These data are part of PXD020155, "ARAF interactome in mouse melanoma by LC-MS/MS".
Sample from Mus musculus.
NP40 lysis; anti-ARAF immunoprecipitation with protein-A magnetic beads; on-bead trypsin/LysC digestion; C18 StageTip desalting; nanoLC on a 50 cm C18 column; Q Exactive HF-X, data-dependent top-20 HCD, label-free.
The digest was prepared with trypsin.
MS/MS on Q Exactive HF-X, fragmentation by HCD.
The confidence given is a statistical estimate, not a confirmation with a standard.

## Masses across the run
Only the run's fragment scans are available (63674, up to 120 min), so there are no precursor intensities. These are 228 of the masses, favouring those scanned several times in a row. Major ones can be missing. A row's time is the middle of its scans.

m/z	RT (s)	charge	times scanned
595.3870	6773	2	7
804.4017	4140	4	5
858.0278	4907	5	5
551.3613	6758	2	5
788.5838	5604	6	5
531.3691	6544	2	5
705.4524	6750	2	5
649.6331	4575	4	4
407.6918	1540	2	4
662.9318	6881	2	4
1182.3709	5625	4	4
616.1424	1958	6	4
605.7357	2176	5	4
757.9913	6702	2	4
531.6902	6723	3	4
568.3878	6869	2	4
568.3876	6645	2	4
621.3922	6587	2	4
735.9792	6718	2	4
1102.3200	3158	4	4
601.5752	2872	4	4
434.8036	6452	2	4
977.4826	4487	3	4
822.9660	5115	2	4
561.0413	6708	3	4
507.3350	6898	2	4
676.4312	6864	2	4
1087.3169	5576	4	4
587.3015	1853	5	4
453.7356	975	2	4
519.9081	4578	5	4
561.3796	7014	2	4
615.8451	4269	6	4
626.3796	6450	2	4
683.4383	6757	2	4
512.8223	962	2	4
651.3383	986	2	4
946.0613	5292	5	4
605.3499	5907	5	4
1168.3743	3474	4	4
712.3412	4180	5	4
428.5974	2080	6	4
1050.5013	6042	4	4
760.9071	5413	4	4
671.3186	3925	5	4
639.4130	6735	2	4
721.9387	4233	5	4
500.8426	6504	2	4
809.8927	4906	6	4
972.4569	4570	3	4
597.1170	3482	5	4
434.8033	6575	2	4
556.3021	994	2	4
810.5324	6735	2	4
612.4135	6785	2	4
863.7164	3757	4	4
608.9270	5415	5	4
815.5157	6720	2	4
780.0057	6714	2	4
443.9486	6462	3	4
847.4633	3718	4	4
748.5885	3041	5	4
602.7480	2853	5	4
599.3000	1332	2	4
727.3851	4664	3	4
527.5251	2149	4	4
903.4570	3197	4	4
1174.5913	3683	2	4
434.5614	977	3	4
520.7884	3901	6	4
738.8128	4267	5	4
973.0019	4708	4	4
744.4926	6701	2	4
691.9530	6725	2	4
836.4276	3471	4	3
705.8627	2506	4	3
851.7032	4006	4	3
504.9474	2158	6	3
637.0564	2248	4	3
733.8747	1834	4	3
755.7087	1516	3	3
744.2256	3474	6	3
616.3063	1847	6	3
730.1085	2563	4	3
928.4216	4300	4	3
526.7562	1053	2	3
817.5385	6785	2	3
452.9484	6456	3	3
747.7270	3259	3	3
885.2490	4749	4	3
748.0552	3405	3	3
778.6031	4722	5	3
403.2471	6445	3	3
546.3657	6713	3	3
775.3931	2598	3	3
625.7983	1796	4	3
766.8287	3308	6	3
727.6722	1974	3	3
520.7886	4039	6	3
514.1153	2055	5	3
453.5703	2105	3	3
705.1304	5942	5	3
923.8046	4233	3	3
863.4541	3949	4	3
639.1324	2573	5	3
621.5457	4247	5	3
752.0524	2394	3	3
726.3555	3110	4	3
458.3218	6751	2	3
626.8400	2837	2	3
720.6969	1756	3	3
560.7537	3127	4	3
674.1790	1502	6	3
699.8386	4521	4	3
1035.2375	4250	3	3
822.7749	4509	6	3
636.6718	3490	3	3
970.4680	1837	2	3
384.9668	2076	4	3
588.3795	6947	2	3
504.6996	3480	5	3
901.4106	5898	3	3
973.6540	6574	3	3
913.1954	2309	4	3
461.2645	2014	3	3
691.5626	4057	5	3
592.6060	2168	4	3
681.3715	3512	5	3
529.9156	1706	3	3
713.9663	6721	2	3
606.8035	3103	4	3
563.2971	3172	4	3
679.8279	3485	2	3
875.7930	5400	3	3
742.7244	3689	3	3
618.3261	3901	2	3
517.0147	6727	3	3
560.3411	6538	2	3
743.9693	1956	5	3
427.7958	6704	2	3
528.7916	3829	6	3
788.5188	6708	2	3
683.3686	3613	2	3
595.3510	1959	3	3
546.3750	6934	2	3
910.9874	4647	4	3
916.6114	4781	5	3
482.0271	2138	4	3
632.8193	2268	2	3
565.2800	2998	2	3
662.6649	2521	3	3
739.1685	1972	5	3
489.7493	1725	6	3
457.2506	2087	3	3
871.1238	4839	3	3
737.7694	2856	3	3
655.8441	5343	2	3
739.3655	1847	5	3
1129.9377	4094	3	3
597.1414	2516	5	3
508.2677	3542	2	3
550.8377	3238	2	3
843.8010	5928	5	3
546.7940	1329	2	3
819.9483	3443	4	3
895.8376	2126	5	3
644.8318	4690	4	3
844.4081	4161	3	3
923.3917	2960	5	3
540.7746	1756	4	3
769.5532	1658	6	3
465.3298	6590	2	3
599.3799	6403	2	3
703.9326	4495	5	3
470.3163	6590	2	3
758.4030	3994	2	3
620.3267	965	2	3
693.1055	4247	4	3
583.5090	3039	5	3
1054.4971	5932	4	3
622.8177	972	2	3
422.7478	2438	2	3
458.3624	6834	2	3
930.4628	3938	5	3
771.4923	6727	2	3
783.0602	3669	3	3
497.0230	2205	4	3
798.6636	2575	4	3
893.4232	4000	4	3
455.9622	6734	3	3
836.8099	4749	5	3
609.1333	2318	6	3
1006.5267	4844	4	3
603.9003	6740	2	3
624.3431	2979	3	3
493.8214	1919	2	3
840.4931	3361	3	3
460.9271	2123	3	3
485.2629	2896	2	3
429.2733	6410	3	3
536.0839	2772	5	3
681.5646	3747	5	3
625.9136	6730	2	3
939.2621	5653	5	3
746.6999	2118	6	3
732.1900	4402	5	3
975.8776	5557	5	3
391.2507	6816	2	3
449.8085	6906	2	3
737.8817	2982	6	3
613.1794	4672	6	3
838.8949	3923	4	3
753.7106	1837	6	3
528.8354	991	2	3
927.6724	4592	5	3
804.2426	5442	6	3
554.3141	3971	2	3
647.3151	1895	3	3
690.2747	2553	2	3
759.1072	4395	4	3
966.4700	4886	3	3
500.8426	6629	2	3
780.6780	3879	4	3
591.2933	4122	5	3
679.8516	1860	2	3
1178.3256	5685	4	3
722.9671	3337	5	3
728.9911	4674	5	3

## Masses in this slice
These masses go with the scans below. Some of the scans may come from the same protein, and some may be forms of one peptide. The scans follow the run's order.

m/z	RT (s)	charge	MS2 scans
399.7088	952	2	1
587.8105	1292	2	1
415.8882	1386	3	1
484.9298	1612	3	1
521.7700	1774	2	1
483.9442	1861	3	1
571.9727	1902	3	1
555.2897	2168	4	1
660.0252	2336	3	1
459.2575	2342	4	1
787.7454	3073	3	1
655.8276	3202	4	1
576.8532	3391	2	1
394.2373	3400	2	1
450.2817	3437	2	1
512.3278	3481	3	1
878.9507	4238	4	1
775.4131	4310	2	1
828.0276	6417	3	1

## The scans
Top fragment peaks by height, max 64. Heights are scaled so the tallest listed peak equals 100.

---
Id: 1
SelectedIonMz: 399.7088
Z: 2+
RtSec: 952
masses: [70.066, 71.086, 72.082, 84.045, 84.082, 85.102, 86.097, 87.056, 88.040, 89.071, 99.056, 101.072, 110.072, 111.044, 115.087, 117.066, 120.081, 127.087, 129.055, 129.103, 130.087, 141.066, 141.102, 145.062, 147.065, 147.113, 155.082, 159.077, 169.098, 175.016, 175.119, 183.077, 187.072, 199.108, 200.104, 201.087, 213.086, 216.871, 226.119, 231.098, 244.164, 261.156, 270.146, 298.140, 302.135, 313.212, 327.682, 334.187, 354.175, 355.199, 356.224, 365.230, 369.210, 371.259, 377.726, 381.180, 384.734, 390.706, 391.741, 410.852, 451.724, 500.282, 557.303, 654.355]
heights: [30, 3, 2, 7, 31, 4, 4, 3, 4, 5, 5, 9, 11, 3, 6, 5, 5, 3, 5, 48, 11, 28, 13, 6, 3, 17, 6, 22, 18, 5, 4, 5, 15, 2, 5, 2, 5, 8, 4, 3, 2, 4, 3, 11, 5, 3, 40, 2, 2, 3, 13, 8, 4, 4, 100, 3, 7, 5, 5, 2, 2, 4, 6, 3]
Candidate: GSPGPQGAK [confident, 98%]
Peak labels: imm(P) = 70.066, imm(Q-17) = 84.045, imm(K-17) = 84.082, imm(Q) = 101.072, a2 = 117.066, y1-18 = 129.103, y1-17 = 130.087, b2 = 145.062, y1 = 147.113, y7(2+) = 327.682, internal-PQGA = 354.175, prec-18(2+) = 390.706, y5 = 500.282, y6 = 557.303, y7 = 654.355

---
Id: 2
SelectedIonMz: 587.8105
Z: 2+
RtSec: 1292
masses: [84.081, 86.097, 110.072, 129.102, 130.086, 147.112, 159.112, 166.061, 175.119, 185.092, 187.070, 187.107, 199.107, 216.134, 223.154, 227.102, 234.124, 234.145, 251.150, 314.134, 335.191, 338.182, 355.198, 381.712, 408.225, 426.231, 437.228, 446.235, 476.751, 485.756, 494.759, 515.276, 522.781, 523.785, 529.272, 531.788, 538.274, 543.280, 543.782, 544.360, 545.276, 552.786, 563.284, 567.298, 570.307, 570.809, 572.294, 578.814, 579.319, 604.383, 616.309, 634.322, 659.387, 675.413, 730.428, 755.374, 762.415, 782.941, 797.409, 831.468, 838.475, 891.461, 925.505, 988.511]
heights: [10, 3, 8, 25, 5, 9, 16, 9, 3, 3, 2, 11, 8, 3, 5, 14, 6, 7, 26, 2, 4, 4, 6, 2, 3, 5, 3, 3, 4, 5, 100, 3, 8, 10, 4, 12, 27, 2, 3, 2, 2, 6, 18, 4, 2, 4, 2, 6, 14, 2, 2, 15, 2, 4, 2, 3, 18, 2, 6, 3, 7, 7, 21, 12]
Candidate: VSPEKAPMTSK [confident, 99%]
Peak labels: imm(K-17) = 84.081, y1-18 = 129.102, y1-17 = 130.086, y1 = 147.112, a2 = 159.112, internal-SP = 185.092, b2 = 187.107, internal-PE-28 = 199.107, y2-18 = 216.134, internal-PE = 227.102, y2 = 234.145, internal-SPE = 314.134, y3 = 335.191, b7(2+) = 355.198, y7(2+) = 381.712, internal-PEKA = 426.231, y8-18(2+) = 437.228, y8(2+) = 446.235, y9-18(2+) = 485.756, y9(2+) = 494.759, y10-18(2+) = 529.272, y10(2+) = 538.274, y5-18 = 545.276, y5 = 563.284, y6-18 = 616.309, y6 = 634.322, y7 = 762.415, y8 = 891.461, y9 = 988.511

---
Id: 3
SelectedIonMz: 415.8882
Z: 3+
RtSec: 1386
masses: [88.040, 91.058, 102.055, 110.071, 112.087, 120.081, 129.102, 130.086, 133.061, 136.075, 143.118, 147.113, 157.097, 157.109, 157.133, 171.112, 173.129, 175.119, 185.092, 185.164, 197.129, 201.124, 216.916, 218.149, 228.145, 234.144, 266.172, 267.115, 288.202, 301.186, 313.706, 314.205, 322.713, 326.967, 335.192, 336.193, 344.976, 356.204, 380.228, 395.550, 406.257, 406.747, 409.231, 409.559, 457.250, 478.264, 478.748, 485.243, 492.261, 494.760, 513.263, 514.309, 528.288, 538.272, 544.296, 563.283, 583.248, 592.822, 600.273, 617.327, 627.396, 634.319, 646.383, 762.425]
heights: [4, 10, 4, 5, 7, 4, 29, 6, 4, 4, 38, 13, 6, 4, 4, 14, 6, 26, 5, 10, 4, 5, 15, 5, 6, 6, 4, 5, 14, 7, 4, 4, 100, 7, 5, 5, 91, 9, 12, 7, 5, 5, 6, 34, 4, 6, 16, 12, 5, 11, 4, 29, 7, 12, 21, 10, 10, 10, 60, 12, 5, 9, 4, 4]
Relative to scan 2, this peptide measures about 71.04 Da heavier. The peaks in common include that scan's y1, y2, y3, y5, y6, y7, y9(2+) and y10(2+).
Candidate: AVSPEKAPMTSK [confident, 98%]
Peak labels: imm(E) = 102.055, y1-18 = 129.102, y1-17 = 130.086, a2 = 143.118, y1 = 147.113, b2 = 171.112, y2 = 234.144, y3 = 335.192, y9(2+) = 494.760, y10(2+) = 538.272, y5 = 563.283, y6 = 634.319, y7 = 762.425

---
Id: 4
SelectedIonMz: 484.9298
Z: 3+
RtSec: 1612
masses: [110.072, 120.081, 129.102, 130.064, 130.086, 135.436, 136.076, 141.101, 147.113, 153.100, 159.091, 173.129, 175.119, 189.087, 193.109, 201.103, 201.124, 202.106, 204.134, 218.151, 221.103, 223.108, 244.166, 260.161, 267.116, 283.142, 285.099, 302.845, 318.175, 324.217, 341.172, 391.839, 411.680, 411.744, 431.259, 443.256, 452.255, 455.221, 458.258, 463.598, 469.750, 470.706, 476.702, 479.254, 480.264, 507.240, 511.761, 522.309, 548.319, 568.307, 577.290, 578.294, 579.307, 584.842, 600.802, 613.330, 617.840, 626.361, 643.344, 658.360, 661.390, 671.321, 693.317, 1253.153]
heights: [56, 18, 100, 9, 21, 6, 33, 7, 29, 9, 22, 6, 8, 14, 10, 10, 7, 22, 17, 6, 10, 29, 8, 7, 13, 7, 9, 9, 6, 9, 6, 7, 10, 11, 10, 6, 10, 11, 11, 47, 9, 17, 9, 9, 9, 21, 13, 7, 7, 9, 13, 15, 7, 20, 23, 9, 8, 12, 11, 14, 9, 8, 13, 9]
Candidate: HM[+15.9949]GPSRNLLLNGK [confident, 99%]
Peak labels: imm(H) = 110.072, y1-18 = 129.102, y1-17 = 130.086, y1 = 147.113, y2 = 204.134, b2-64 = 221.103, b2 = 285.099, y3 = 318.175, y4 = 431.259, b8(2+) = 455.221, prec-64(3+) = 463.598, prec-17(3+) = 479.254, b9(2+) = 511.761, b10(2+) = 568.307, y11(2+) = 584.842, y12-64(2+) = 626.361, y12(2+) = 658.360

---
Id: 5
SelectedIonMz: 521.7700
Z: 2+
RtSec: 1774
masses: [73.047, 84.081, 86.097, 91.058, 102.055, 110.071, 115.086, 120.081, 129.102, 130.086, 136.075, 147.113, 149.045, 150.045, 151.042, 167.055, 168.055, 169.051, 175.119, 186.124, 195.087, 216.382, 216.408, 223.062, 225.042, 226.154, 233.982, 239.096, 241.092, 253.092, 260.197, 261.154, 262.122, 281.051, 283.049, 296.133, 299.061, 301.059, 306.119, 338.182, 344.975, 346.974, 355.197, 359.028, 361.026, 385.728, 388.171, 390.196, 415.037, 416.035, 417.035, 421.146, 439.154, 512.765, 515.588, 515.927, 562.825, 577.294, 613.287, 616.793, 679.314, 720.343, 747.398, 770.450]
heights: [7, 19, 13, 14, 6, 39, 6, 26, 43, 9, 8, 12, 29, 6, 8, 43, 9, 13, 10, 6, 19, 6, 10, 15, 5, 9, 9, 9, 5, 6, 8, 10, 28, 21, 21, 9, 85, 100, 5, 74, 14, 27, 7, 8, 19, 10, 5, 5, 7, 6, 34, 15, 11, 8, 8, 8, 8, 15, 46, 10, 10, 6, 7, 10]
Candidate: HGTPFLEGGK [fairly confident, 90%]
Peak labels: imm(K-17) = 84.081, imm(L/I) = 86.097, imm(E) = 102.055, imm(H) = 110.071, imm(F) = 120.081, y1-18 = 129.102, y1-17 = 130.086, y1 = 147.113, y2-18 = 186.124, b2 = 195.087, y3 = 261.154, b3 = 296.133, y4 = 390.196, prec-18(2+) = 512.765, y7 = 747.398

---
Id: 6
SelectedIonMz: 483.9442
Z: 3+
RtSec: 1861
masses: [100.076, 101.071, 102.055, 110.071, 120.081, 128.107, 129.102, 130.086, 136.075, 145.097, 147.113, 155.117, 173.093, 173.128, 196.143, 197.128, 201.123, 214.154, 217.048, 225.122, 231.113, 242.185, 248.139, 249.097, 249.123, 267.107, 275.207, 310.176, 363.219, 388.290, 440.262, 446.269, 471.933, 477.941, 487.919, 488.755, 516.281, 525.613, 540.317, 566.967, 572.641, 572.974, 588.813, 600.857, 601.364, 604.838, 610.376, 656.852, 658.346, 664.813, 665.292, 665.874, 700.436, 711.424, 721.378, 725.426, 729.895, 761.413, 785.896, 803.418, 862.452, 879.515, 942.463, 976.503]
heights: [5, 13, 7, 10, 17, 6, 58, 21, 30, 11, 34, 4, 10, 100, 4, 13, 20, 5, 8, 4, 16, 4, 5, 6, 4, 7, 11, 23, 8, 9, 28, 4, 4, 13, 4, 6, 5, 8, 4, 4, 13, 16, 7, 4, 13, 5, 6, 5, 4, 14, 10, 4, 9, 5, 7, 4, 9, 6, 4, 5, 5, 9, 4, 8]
Candidate: QLESLPATHIRGK [confident, 99%]
Peak labels: a1 = 101.071, imm(E) = 102.055, imm(H) = 110.071, y1-18 = 129.102, y1-17 = 130.086, y1 = 147.113, a2 = 214.154, b2-17 = 225.122, y8(2+) = 440.262, prec-18(3+) = 477.941, y10(2+) = 540.317, y11(2+) = 604.838, y5 = 610.376, y6 = 711.424, b7-18 = 721.378, y8 = 879.515

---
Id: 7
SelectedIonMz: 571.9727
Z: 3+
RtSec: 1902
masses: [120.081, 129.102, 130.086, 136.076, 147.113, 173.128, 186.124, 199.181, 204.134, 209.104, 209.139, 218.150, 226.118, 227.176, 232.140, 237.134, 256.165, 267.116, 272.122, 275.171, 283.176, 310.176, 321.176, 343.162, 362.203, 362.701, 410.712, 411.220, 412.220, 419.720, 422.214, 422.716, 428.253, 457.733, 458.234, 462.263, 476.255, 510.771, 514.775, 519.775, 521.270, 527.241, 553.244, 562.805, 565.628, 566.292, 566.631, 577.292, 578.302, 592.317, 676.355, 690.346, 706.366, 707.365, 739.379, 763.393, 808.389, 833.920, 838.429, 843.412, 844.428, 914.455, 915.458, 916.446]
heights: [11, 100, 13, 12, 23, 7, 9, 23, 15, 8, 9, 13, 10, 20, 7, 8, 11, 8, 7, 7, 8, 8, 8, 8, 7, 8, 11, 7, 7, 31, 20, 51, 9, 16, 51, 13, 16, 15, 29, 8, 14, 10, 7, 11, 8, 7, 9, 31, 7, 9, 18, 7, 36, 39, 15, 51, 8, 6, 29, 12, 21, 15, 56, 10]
Candidate: VHRFPSNISVTNSAGK [confident, 99%]
Peak labels: imm(F) = 120.081, y1-18 = 129.102, y1-17 = 130.086, y1 = 147.113, y2-18 = 186.124, y2 = 204.134, a2 = 209.139, b2 = 237.134, y3 = 275.171, b5-18(2+) = 310.176, y4 = 362.203, b6(2+) = 362.701, b7-18(2+) = 410.712, internal-PSNI = 412.220, b7(2+) = 419.720, y5-18 = 458.234, b9-18(2+) = 510.771, b9(2+) = 519.775, prec-17(3+) = 566.292, prec-17(3+) M+1 = 566.631, y6 = 577.292, y7 = 676.355, b6-17 = 707.365, y8 = 763.393, b7 = 838.429

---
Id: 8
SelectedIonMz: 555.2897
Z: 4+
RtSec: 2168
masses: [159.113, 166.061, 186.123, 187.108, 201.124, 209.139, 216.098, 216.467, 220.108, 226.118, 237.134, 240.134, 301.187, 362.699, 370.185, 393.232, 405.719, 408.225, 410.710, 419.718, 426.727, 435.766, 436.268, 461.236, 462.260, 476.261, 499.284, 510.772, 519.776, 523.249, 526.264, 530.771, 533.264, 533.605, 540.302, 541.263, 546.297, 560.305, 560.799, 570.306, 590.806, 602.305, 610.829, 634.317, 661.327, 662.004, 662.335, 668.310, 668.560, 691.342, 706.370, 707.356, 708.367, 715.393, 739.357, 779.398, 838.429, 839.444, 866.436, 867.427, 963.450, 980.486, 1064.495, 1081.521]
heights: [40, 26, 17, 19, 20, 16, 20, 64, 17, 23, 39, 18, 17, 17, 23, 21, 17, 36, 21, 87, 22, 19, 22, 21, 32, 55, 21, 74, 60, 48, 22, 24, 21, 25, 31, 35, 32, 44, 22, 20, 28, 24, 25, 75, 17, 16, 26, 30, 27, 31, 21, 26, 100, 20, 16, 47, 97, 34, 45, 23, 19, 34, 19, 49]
Against scan 7, this peptide measures about 504.23 Da heavier. The peaks in common include scan 7's b2, b6(2+), b7, b7(2+) and b9(2+). Shifted by that mass: scan 7's y2 to 708.367 (y6 here), y3 to 779.398 (y7 here), y4 to 866.436 (y8 here), y6 to 1081.521 (y10 here).
Candidate: VHRFPSNISVTNSAGKDFNK [confident, 99%]
Peak labels: internal-SV-28 = 159.113, internal-GK = 186.123, internal-SV = 187.108, internal-IS = 201.124, a2 = 209.139, internal-TN = 216.098, b2 = 237.134, b6(2+) = 362.699, b3 = 393.232, y3 = 408.225, b7-18(2+) = 410.710, b7(2+) = 419.718, b8(2+) = 476.261, b9-18(2+) = 510.772, b9(2+) = 519.776, y4 = 523.249, b4 = 540.302, y10(2+) = 541.263, b10-18(2+) = 560.305, b10-17(2+) = 560.799, y11(2+) = 590.806, b11-18(2+) = 610.829, y12(2+) = 634.317, b19(3+) = 691.342, b6-18 = 706.370, b6-17 = 707.356, y6 = 708.367, y14-17(2+) = 739.357, y7 = 779.398, b7 = 838.429, b16-18(2+) = 839.444, y8 = 866.436, y9-17 = 963.450, y9 = 980.486, y10-17 = 1064.495, y10 = 1081.521

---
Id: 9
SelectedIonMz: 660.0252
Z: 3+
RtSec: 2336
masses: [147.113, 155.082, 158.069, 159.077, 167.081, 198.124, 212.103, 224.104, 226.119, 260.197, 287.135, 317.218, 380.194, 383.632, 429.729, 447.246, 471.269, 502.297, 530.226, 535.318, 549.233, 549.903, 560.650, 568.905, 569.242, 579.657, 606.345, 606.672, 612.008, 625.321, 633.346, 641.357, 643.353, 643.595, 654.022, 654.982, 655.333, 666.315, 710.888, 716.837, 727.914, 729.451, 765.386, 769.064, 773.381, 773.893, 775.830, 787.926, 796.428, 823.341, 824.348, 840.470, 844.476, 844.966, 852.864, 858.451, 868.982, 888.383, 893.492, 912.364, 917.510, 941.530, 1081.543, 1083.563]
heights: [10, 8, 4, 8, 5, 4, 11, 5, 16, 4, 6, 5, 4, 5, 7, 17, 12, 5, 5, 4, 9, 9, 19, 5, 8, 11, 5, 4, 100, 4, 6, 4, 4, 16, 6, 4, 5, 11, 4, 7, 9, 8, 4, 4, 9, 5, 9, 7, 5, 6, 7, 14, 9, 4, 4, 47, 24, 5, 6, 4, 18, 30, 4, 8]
Candidate: GSPGPQGAKEKPDGELLGIK [confident, 99%]
Peak labels: y1 = 147.113, b3-18 = 224.104, y2 = 260.197, y3 = 317.218, internal-PGPQ = 380.194, y9(2+) = 471.269, y10(2+) = 535.318, y17(3+) = 579.657, y18(3+) = 612.008, internal-PDGELL = 625.321, prec-18(3+) = 654.022, y14(2+) = 727.914, y7 = 729.451, y16(2+) = 840.470, y8 = 844.476, y17(2+) = 868.982, y18(2+) = 917.510, y9 = 941.530

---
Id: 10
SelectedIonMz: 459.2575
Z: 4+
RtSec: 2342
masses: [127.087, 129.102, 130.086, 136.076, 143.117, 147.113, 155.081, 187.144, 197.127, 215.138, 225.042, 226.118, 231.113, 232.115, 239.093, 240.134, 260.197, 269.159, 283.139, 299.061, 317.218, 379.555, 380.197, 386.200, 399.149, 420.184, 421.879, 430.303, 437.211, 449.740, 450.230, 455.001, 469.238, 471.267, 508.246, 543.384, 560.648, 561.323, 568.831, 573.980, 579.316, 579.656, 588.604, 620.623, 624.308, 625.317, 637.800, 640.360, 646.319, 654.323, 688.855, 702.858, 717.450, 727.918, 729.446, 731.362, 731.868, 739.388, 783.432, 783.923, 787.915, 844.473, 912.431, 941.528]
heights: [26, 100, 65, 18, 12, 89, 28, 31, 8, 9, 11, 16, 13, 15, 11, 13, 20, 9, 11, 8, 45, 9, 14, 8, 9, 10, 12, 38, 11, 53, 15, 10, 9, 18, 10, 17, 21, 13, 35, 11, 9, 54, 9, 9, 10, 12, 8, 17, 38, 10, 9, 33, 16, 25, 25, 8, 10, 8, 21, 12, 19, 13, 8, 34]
Against scan 9, this peptide measures about 144.05 Da lighter. The peaks in common include that scan's y2, y3, y7, y8, y9, y9(2+), y14(2+) and y17(3+).
Candidate: PGPQGAKEKPDGELLGIK [confident, 99%]
Peak labels: a2 = 127.087, y1-18 = 129.102, y1-17 = 130.086, y1 = 147.113, b2 = 155.081, internal-PQ = 226.118, y2 = 260.197, internal-GPQ = 283.139, y3 = 317.218, b4 = 380.197, internal-GAKE = 386.200, internal-PDGE = 399.149, b5-17 = 420.184, y4 = 430.303, b5 = 437.211, prec-17(4+) = 455.001, y9(2+) = 471.267, b6 = 508.246, y5 = 543.384, y16(3+) = 560.648, y17(3+) = 579.656, internal-PDGELL = 625.317, b13-17(2+) = 637.800, b13(2+) = 646.319, b14(2+) = 702.858, y14(2+) = 727.918, y7 = 729.446, y15-17(2+) = 783.432, b16(2+) = 787.915, y8 = 844.473, y9 = 941.528

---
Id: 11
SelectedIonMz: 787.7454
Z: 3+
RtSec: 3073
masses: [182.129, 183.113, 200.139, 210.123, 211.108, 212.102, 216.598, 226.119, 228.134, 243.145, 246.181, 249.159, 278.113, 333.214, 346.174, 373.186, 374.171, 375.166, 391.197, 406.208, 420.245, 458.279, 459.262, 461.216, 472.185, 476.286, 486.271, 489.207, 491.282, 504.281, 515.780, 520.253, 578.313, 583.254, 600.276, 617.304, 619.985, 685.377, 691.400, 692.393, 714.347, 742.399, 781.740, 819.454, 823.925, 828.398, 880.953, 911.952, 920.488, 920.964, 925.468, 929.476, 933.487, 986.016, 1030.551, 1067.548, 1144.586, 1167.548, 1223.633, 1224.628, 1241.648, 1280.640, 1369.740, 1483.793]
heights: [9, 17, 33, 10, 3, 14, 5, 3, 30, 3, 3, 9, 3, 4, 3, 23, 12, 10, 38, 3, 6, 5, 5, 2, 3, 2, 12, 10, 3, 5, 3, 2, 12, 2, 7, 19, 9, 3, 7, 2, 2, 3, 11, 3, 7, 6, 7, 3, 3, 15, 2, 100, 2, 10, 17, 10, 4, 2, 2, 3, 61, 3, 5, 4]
Candidate: QVYIPNYNKPNPNQISASSVK [confident, 99%]
Peak labels: a2 = 200.139, b2-18 = 210.123, b2-17 = 211.108, internal-PN = 212.102, b2 = 228.134, internal-NK = 243.145, y2 = 246.181, internal-NY = 278.113, y3 = 333.214, b3-18 = 373.186, b3-17 = 374.171, internal-PNY = 375.166, b3 = 391.197, internal-YNK = 406.208, y4 = 420.245, a4 = 476.286, b4-18 = 486.271, internal-PNYN = 489.207, y5 = 491.282, b4 = 504.281, y10(2+) = 515.780, internal-NYNK = 520.253, y6 = 578.313, internal-PNYNK = 617.304, y13(2+) = 685.377, y7 = 691.400, y14(2+) = 742.399, prec-18(3+) = 781.740, y8 = 819.454, y15(2+) = 823.925, y16(2+) = 880.953, y17-17(2+) = 920.964, y17(2+) = 929.476, y18(2+) = 986.016, y10 = 1030.551, y19(2+) = 1067.548, y11 = 1144.586, y12-18 = 1223.633, y12-17 = 1224.628, y12 = 1241.648, y13 = 1369.740, y14 = 1483.793

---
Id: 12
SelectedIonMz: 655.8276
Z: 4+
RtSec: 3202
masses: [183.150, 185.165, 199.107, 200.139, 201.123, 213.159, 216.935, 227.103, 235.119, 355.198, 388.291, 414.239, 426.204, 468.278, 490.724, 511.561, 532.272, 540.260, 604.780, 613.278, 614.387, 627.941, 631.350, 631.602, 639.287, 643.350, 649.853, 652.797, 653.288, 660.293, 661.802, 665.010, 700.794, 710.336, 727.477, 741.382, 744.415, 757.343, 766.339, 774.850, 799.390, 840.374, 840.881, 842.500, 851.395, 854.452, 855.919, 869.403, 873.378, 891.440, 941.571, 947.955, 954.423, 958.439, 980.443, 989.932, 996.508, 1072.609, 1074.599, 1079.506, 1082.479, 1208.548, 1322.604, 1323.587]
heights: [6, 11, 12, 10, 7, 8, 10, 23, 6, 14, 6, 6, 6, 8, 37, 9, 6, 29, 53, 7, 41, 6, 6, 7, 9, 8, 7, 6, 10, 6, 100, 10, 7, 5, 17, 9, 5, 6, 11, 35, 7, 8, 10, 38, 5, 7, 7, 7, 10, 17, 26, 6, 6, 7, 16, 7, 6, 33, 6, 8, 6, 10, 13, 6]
Candidate: HAREVEEEVENPEMVDLPEKLK [confident, 99%]
Peak labels: internal-PE-28 = 199.107, internal-PE = 227.103, internal-PEK = 355.198, y3 = 388.291, b7(2+) = 426.204, b8(2+) = 490.724, b9(2+) = 540.260, b10(2+) = 604.780, y5 = 614.387, y11(2+) = 649.853, b11-18(2+) = 652.797, b11-17(2+) = 653.288, b11(2+) = 661.802, b12(2+) = 710.336, y6 = 727.477, b13-17(2+) = 766.339, b13(2+) = 774.850, b14(2+) = 840.374, b14(2+) M+1 = 840.881, y7 = 842.500, b7 = 851.395, y8 = 941.571, b8 = 980.443, y9 = 1072.609, b9 = 1079.506, b10 = 1208.548, b11 = 1322.604

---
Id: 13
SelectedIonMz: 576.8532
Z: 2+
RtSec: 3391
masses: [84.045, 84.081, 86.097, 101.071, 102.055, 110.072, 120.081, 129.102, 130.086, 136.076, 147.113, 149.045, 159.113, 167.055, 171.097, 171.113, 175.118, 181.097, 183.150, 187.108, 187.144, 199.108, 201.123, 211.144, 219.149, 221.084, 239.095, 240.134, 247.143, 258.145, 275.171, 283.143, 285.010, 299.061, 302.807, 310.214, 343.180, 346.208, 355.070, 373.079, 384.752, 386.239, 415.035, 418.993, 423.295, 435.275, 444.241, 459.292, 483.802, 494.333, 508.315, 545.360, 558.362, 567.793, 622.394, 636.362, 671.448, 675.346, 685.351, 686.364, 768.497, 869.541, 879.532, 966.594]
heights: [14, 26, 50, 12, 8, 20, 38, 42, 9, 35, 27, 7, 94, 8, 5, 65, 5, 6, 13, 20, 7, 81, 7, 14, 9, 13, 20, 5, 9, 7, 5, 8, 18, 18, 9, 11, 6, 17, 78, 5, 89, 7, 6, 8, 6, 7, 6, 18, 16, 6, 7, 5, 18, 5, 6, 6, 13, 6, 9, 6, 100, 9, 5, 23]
Candidate: SVPTPLVIAQK [confident, 99%]
Peak labels: imm(Q-17) = 84.045, imm(K-17) = 84.081, imm(L/I) = 86.097, imm(Q) = 101.071, y1-18 = 129.102, y1-17 = 130.086, y1 = 147.113, a2 = 159.113, internal-PT-28 = 171.113, internal-PT-18 = 181.097, internal-PL-28 = 183.150, b2 = 187.108, internal-PT = 199.108, internal-PL = 211.144, y2-17 = 258.145, y2 = 275.171, internal-PLV = 310.214, y3 = 346.208, y7(2+) = 384.752, internal-PLVI = 423.295, y8(2+) = 435.275, y4 = 459.292, y9(2+) = 483.802, internal-PLVIA = 494.333, internal-PTPLV = 508.315, y5 = 558.362, internal-PLVIAQ = 622.394, y6 = 671.448, y7 = 768.497, y8 = 869.541, y9 = 966.594

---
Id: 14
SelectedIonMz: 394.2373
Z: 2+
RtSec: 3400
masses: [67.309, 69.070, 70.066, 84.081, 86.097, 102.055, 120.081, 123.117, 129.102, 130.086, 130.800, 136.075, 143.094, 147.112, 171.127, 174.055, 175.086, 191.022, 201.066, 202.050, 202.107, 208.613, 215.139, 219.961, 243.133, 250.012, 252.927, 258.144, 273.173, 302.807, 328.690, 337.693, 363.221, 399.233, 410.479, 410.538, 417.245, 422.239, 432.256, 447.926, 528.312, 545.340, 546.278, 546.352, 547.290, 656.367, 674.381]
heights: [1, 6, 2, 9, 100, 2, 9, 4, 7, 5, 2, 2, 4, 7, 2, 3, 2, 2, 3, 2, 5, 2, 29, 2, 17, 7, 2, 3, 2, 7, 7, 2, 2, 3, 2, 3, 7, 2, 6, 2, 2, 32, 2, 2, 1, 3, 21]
Candidate: no peptide assigned

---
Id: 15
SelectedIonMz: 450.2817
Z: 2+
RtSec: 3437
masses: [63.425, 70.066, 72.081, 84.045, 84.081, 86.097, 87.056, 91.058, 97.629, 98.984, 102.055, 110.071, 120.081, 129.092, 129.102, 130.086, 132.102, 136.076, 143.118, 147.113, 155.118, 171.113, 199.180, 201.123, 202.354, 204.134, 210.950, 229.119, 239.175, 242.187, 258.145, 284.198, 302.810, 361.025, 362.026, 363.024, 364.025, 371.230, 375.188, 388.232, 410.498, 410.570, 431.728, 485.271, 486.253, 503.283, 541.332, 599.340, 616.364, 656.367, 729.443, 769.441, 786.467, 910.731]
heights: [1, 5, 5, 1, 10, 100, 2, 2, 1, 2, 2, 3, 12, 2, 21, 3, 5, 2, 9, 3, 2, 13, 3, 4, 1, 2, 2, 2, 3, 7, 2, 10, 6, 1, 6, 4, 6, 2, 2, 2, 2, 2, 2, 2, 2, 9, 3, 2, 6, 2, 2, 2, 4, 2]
Candidate: LGLLKENL [confident, 99%]
Peak labels: imm(E-18) = 84.045, imm(K-17) = 84.081, imm(L/I) = 86.097, imm(N) = 87.056, imm(E) = 102.055, y1 = 132.102, a2 = 143.118, b2 = 171.113, y2-17 = 229.119, internal-LK = 242.187, internal-KE = 258.145, b3 = 284.198, internal-LKE = 371.230, y3 = 375.188, y4-18 = 485.271, y4-17 = 486.253, y4 = 503.283, y5-17 = 599.340, y5 = 616.364, y6 = 729.443, y7-17 = 769.441, y7 = 786.467

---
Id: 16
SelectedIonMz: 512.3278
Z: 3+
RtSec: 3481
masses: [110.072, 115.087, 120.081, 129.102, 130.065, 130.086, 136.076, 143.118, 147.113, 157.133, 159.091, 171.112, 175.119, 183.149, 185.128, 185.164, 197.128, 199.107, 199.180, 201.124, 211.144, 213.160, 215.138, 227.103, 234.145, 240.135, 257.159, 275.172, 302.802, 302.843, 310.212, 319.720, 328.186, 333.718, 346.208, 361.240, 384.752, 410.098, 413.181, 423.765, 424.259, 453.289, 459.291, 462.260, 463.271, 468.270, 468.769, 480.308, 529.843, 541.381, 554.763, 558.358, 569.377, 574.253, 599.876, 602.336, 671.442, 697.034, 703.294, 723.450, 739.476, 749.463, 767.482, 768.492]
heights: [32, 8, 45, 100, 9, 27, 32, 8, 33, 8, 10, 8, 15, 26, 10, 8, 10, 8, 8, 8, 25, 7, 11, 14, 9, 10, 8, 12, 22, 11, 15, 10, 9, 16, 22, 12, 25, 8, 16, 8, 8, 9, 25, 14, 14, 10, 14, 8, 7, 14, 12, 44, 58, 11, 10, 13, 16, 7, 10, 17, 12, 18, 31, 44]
Relative to scan 13, the neutral mass is about 382.27 Da heavier. Recurring here: scan 13's y1, y2, y3, y4, y5, y6, y7 and y7(2+). Shifted by that mass: scan 13's b2 to 569.377 (b5 here).
Candidate: LLRSVPTPLVIAQK [confident, 99%]
Peak labels: y1-18 = 129.102, y1-17 = 130.086, y1 = 147.113, a2 = 199.180, y2-18 = 257.159, y2 = 275.172, internal-PLV = 310.212, b6(2+) = 333.718, y3 = 346.208, y7(2+) = 384.752, b8-18(2+) = 423.765, b8-17(2+) = 424.259, b4-17 = 453.289, y4 = 459.291, b9-18(2+) = 480.308, b10-18(2+) = 529.843, a5 = 541.381, y5 = 558.358, b5 = 569.377, y6 = 671.442, a7 = 739.476, b7-18 = 749.463, b7 = 767.482, y7 = 768.492

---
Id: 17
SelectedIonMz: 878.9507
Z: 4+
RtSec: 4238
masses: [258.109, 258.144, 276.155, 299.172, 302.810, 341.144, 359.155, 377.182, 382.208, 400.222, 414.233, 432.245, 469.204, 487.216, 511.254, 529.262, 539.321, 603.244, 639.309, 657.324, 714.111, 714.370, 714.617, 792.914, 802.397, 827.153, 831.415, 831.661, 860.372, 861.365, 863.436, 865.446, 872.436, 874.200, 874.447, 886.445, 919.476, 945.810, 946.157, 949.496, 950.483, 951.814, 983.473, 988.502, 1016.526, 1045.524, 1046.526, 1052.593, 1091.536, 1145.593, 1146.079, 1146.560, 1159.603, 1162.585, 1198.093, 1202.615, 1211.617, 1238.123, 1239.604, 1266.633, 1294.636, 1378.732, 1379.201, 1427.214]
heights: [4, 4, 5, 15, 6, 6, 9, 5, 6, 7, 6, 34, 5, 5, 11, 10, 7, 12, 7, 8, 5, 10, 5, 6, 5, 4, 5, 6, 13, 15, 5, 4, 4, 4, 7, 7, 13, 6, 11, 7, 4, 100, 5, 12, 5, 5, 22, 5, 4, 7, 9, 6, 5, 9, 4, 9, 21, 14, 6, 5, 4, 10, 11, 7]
Candidate: AVQTEQPPALANGFQSVHEALRSEPSSFVPTSK via the M+3 peak [fairly confident, 90%]
Peak labels: internal-EQ = 258.109, b3 = 299.172, internal-QTE-18 = 341.144, internal-QTE = 359.155, b4-18 = 382.208, b4 = 400.222, y4-18 = 414.233, y4 = 432.245, internal-QTEQ = 487.216, b5-18 = 511.254, b5 = 529.262, b6-18 = 639.309, b6 = 657.324, y24(3+) = 863.436, y16(2+) = 886.445, y26(3+) = 919.476, y9 = 949.496, y27(3+) = 951.814, y21(2+) = 1145.593, y22(2+) = 1202.615, y23(2+) = 1238.123, y24(2+) = 1294.636, y27(2+) = 1427.214

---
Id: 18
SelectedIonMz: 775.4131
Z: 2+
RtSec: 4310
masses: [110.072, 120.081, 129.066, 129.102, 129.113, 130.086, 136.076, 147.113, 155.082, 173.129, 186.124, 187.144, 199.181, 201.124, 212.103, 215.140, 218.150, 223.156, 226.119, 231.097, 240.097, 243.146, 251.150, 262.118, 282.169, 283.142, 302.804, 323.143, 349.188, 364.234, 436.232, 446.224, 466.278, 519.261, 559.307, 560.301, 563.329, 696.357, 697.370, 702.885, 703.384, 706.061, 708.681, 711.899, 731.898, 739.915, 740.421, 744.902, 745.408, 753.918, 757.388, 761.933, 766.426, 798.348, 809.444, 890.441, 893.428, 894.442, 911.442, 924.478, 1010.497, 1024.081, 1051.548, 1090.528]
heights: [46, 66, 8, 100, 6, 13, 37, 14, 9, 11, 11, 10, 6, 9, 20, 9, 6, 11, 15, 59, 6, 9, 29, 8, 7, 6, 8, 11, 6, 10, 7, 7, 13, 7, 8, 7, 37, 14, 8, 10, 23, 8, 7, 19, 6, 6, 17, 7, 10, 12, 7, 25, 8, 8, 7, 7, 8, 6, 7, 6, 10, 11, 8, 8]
Candidate: QPSVKYATLVSNDK [doubtful, 30%]
Peak labels: y1-18 = 129.102, y1-17 = 130.086, imm(Y) = 136.076, y1 = 147.113, b2 = 226.119, y13-17(2+) = 702.885, b6 = 703.384, b7-17 = 757.388, y9 = 1010.497

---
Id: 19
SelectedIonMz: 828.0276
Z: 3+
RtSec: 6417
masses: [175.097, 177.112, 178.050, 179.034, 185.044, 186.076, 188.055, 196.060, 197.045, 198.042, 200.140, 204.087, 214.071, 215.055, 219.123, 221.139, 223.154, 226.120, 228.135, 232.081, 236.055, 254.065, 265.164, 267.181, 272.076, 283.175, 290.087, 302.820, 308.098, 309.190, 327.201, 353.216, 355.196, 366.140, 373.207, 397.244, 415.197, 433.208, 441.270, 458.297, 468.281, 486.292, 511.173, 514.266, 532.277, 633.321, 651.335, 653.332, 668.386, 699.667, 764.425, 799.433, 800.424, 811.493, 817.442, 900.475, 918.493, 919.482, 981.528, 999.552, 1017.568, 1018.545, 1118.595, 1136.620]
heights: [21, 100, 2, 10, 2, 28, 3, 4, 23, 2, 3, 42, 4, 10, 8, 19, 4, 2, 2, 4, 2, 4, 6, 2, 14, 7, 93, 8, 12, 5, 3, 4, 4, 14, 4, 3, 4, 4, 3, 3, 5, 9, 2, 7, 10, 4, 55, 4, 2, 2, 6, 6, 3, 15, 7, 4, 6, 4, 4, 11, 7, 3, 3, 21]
Candidate: unidentified

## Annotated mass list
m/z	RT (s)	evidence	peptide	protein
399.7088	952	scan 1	GSPGPQGAK	Tcof1
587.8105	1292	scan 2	VSPEKAPMTSK	Tcof1
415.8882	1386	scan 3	AVSPEKAPMTSK	Tcof1
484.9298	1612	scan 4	HM[+15.9949]GPSRNLLLNGK	Mta1
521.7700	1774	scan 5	HGTPFLEGGK	Proser2
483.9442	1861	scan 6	QLESLPATHIRGK	Mta1
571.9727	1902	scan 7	VHRFPSNISVTNSAGK	Proser2
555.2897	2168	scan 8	VHRFPSNISVTNSAGKDFNK	Proser2
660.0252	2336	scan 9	GSPGPQGAKEKPDGELLGIK	Tcof1
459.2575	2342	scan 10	PGPQGAKEKPDGELLGIK	Tcof1
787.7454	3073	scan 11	QVYIPNYNKPNPNQISASSVK	Mta1
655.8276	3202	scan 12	HAREVEEEVENPEMVDLPEKLK	a variant or close relative of Mta1
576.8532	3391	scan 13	SVPTPLVIAQK	Proser2
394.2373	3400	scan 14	unknown	-
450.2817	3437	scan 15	LGLLKENL	Proser2
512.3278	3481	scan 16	LLRSVPTPLVIAQK	Proser2
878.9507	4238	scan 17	AVQTEQPPALANGFQSVHEALRSEPSSFVPTSK via the M+3 peak	Proser2
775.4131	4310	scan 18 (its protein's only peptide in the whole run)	QPSVKYATLVSNDK (only a guess)	Lepr, if the peptide is right (rests on one peptide)
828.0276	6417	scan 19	unknown	-

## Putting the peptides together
- Scans 1, 2, 3, 9 and 10: 5 peptides of Treacle protein (Tcof1, O08784). These scans cover residues 1214-1225 and 1241-1260 of its 1320 residues.
- Scans 4, 6, 11 and 12: 4 peptides of Metastasis-associated protein MTA1 (Mta1, Q8K4B0) or of its close relatives.
- Scans 5, 7, 8, 13, 15, 16 and 17: 7 peptides of Proline and serine-rich protein 2 (Proser2, Q8C5R2). These scans cover residues 138-147, 195-208, 261-280, 359-391 and 464-471 of its 471 residues.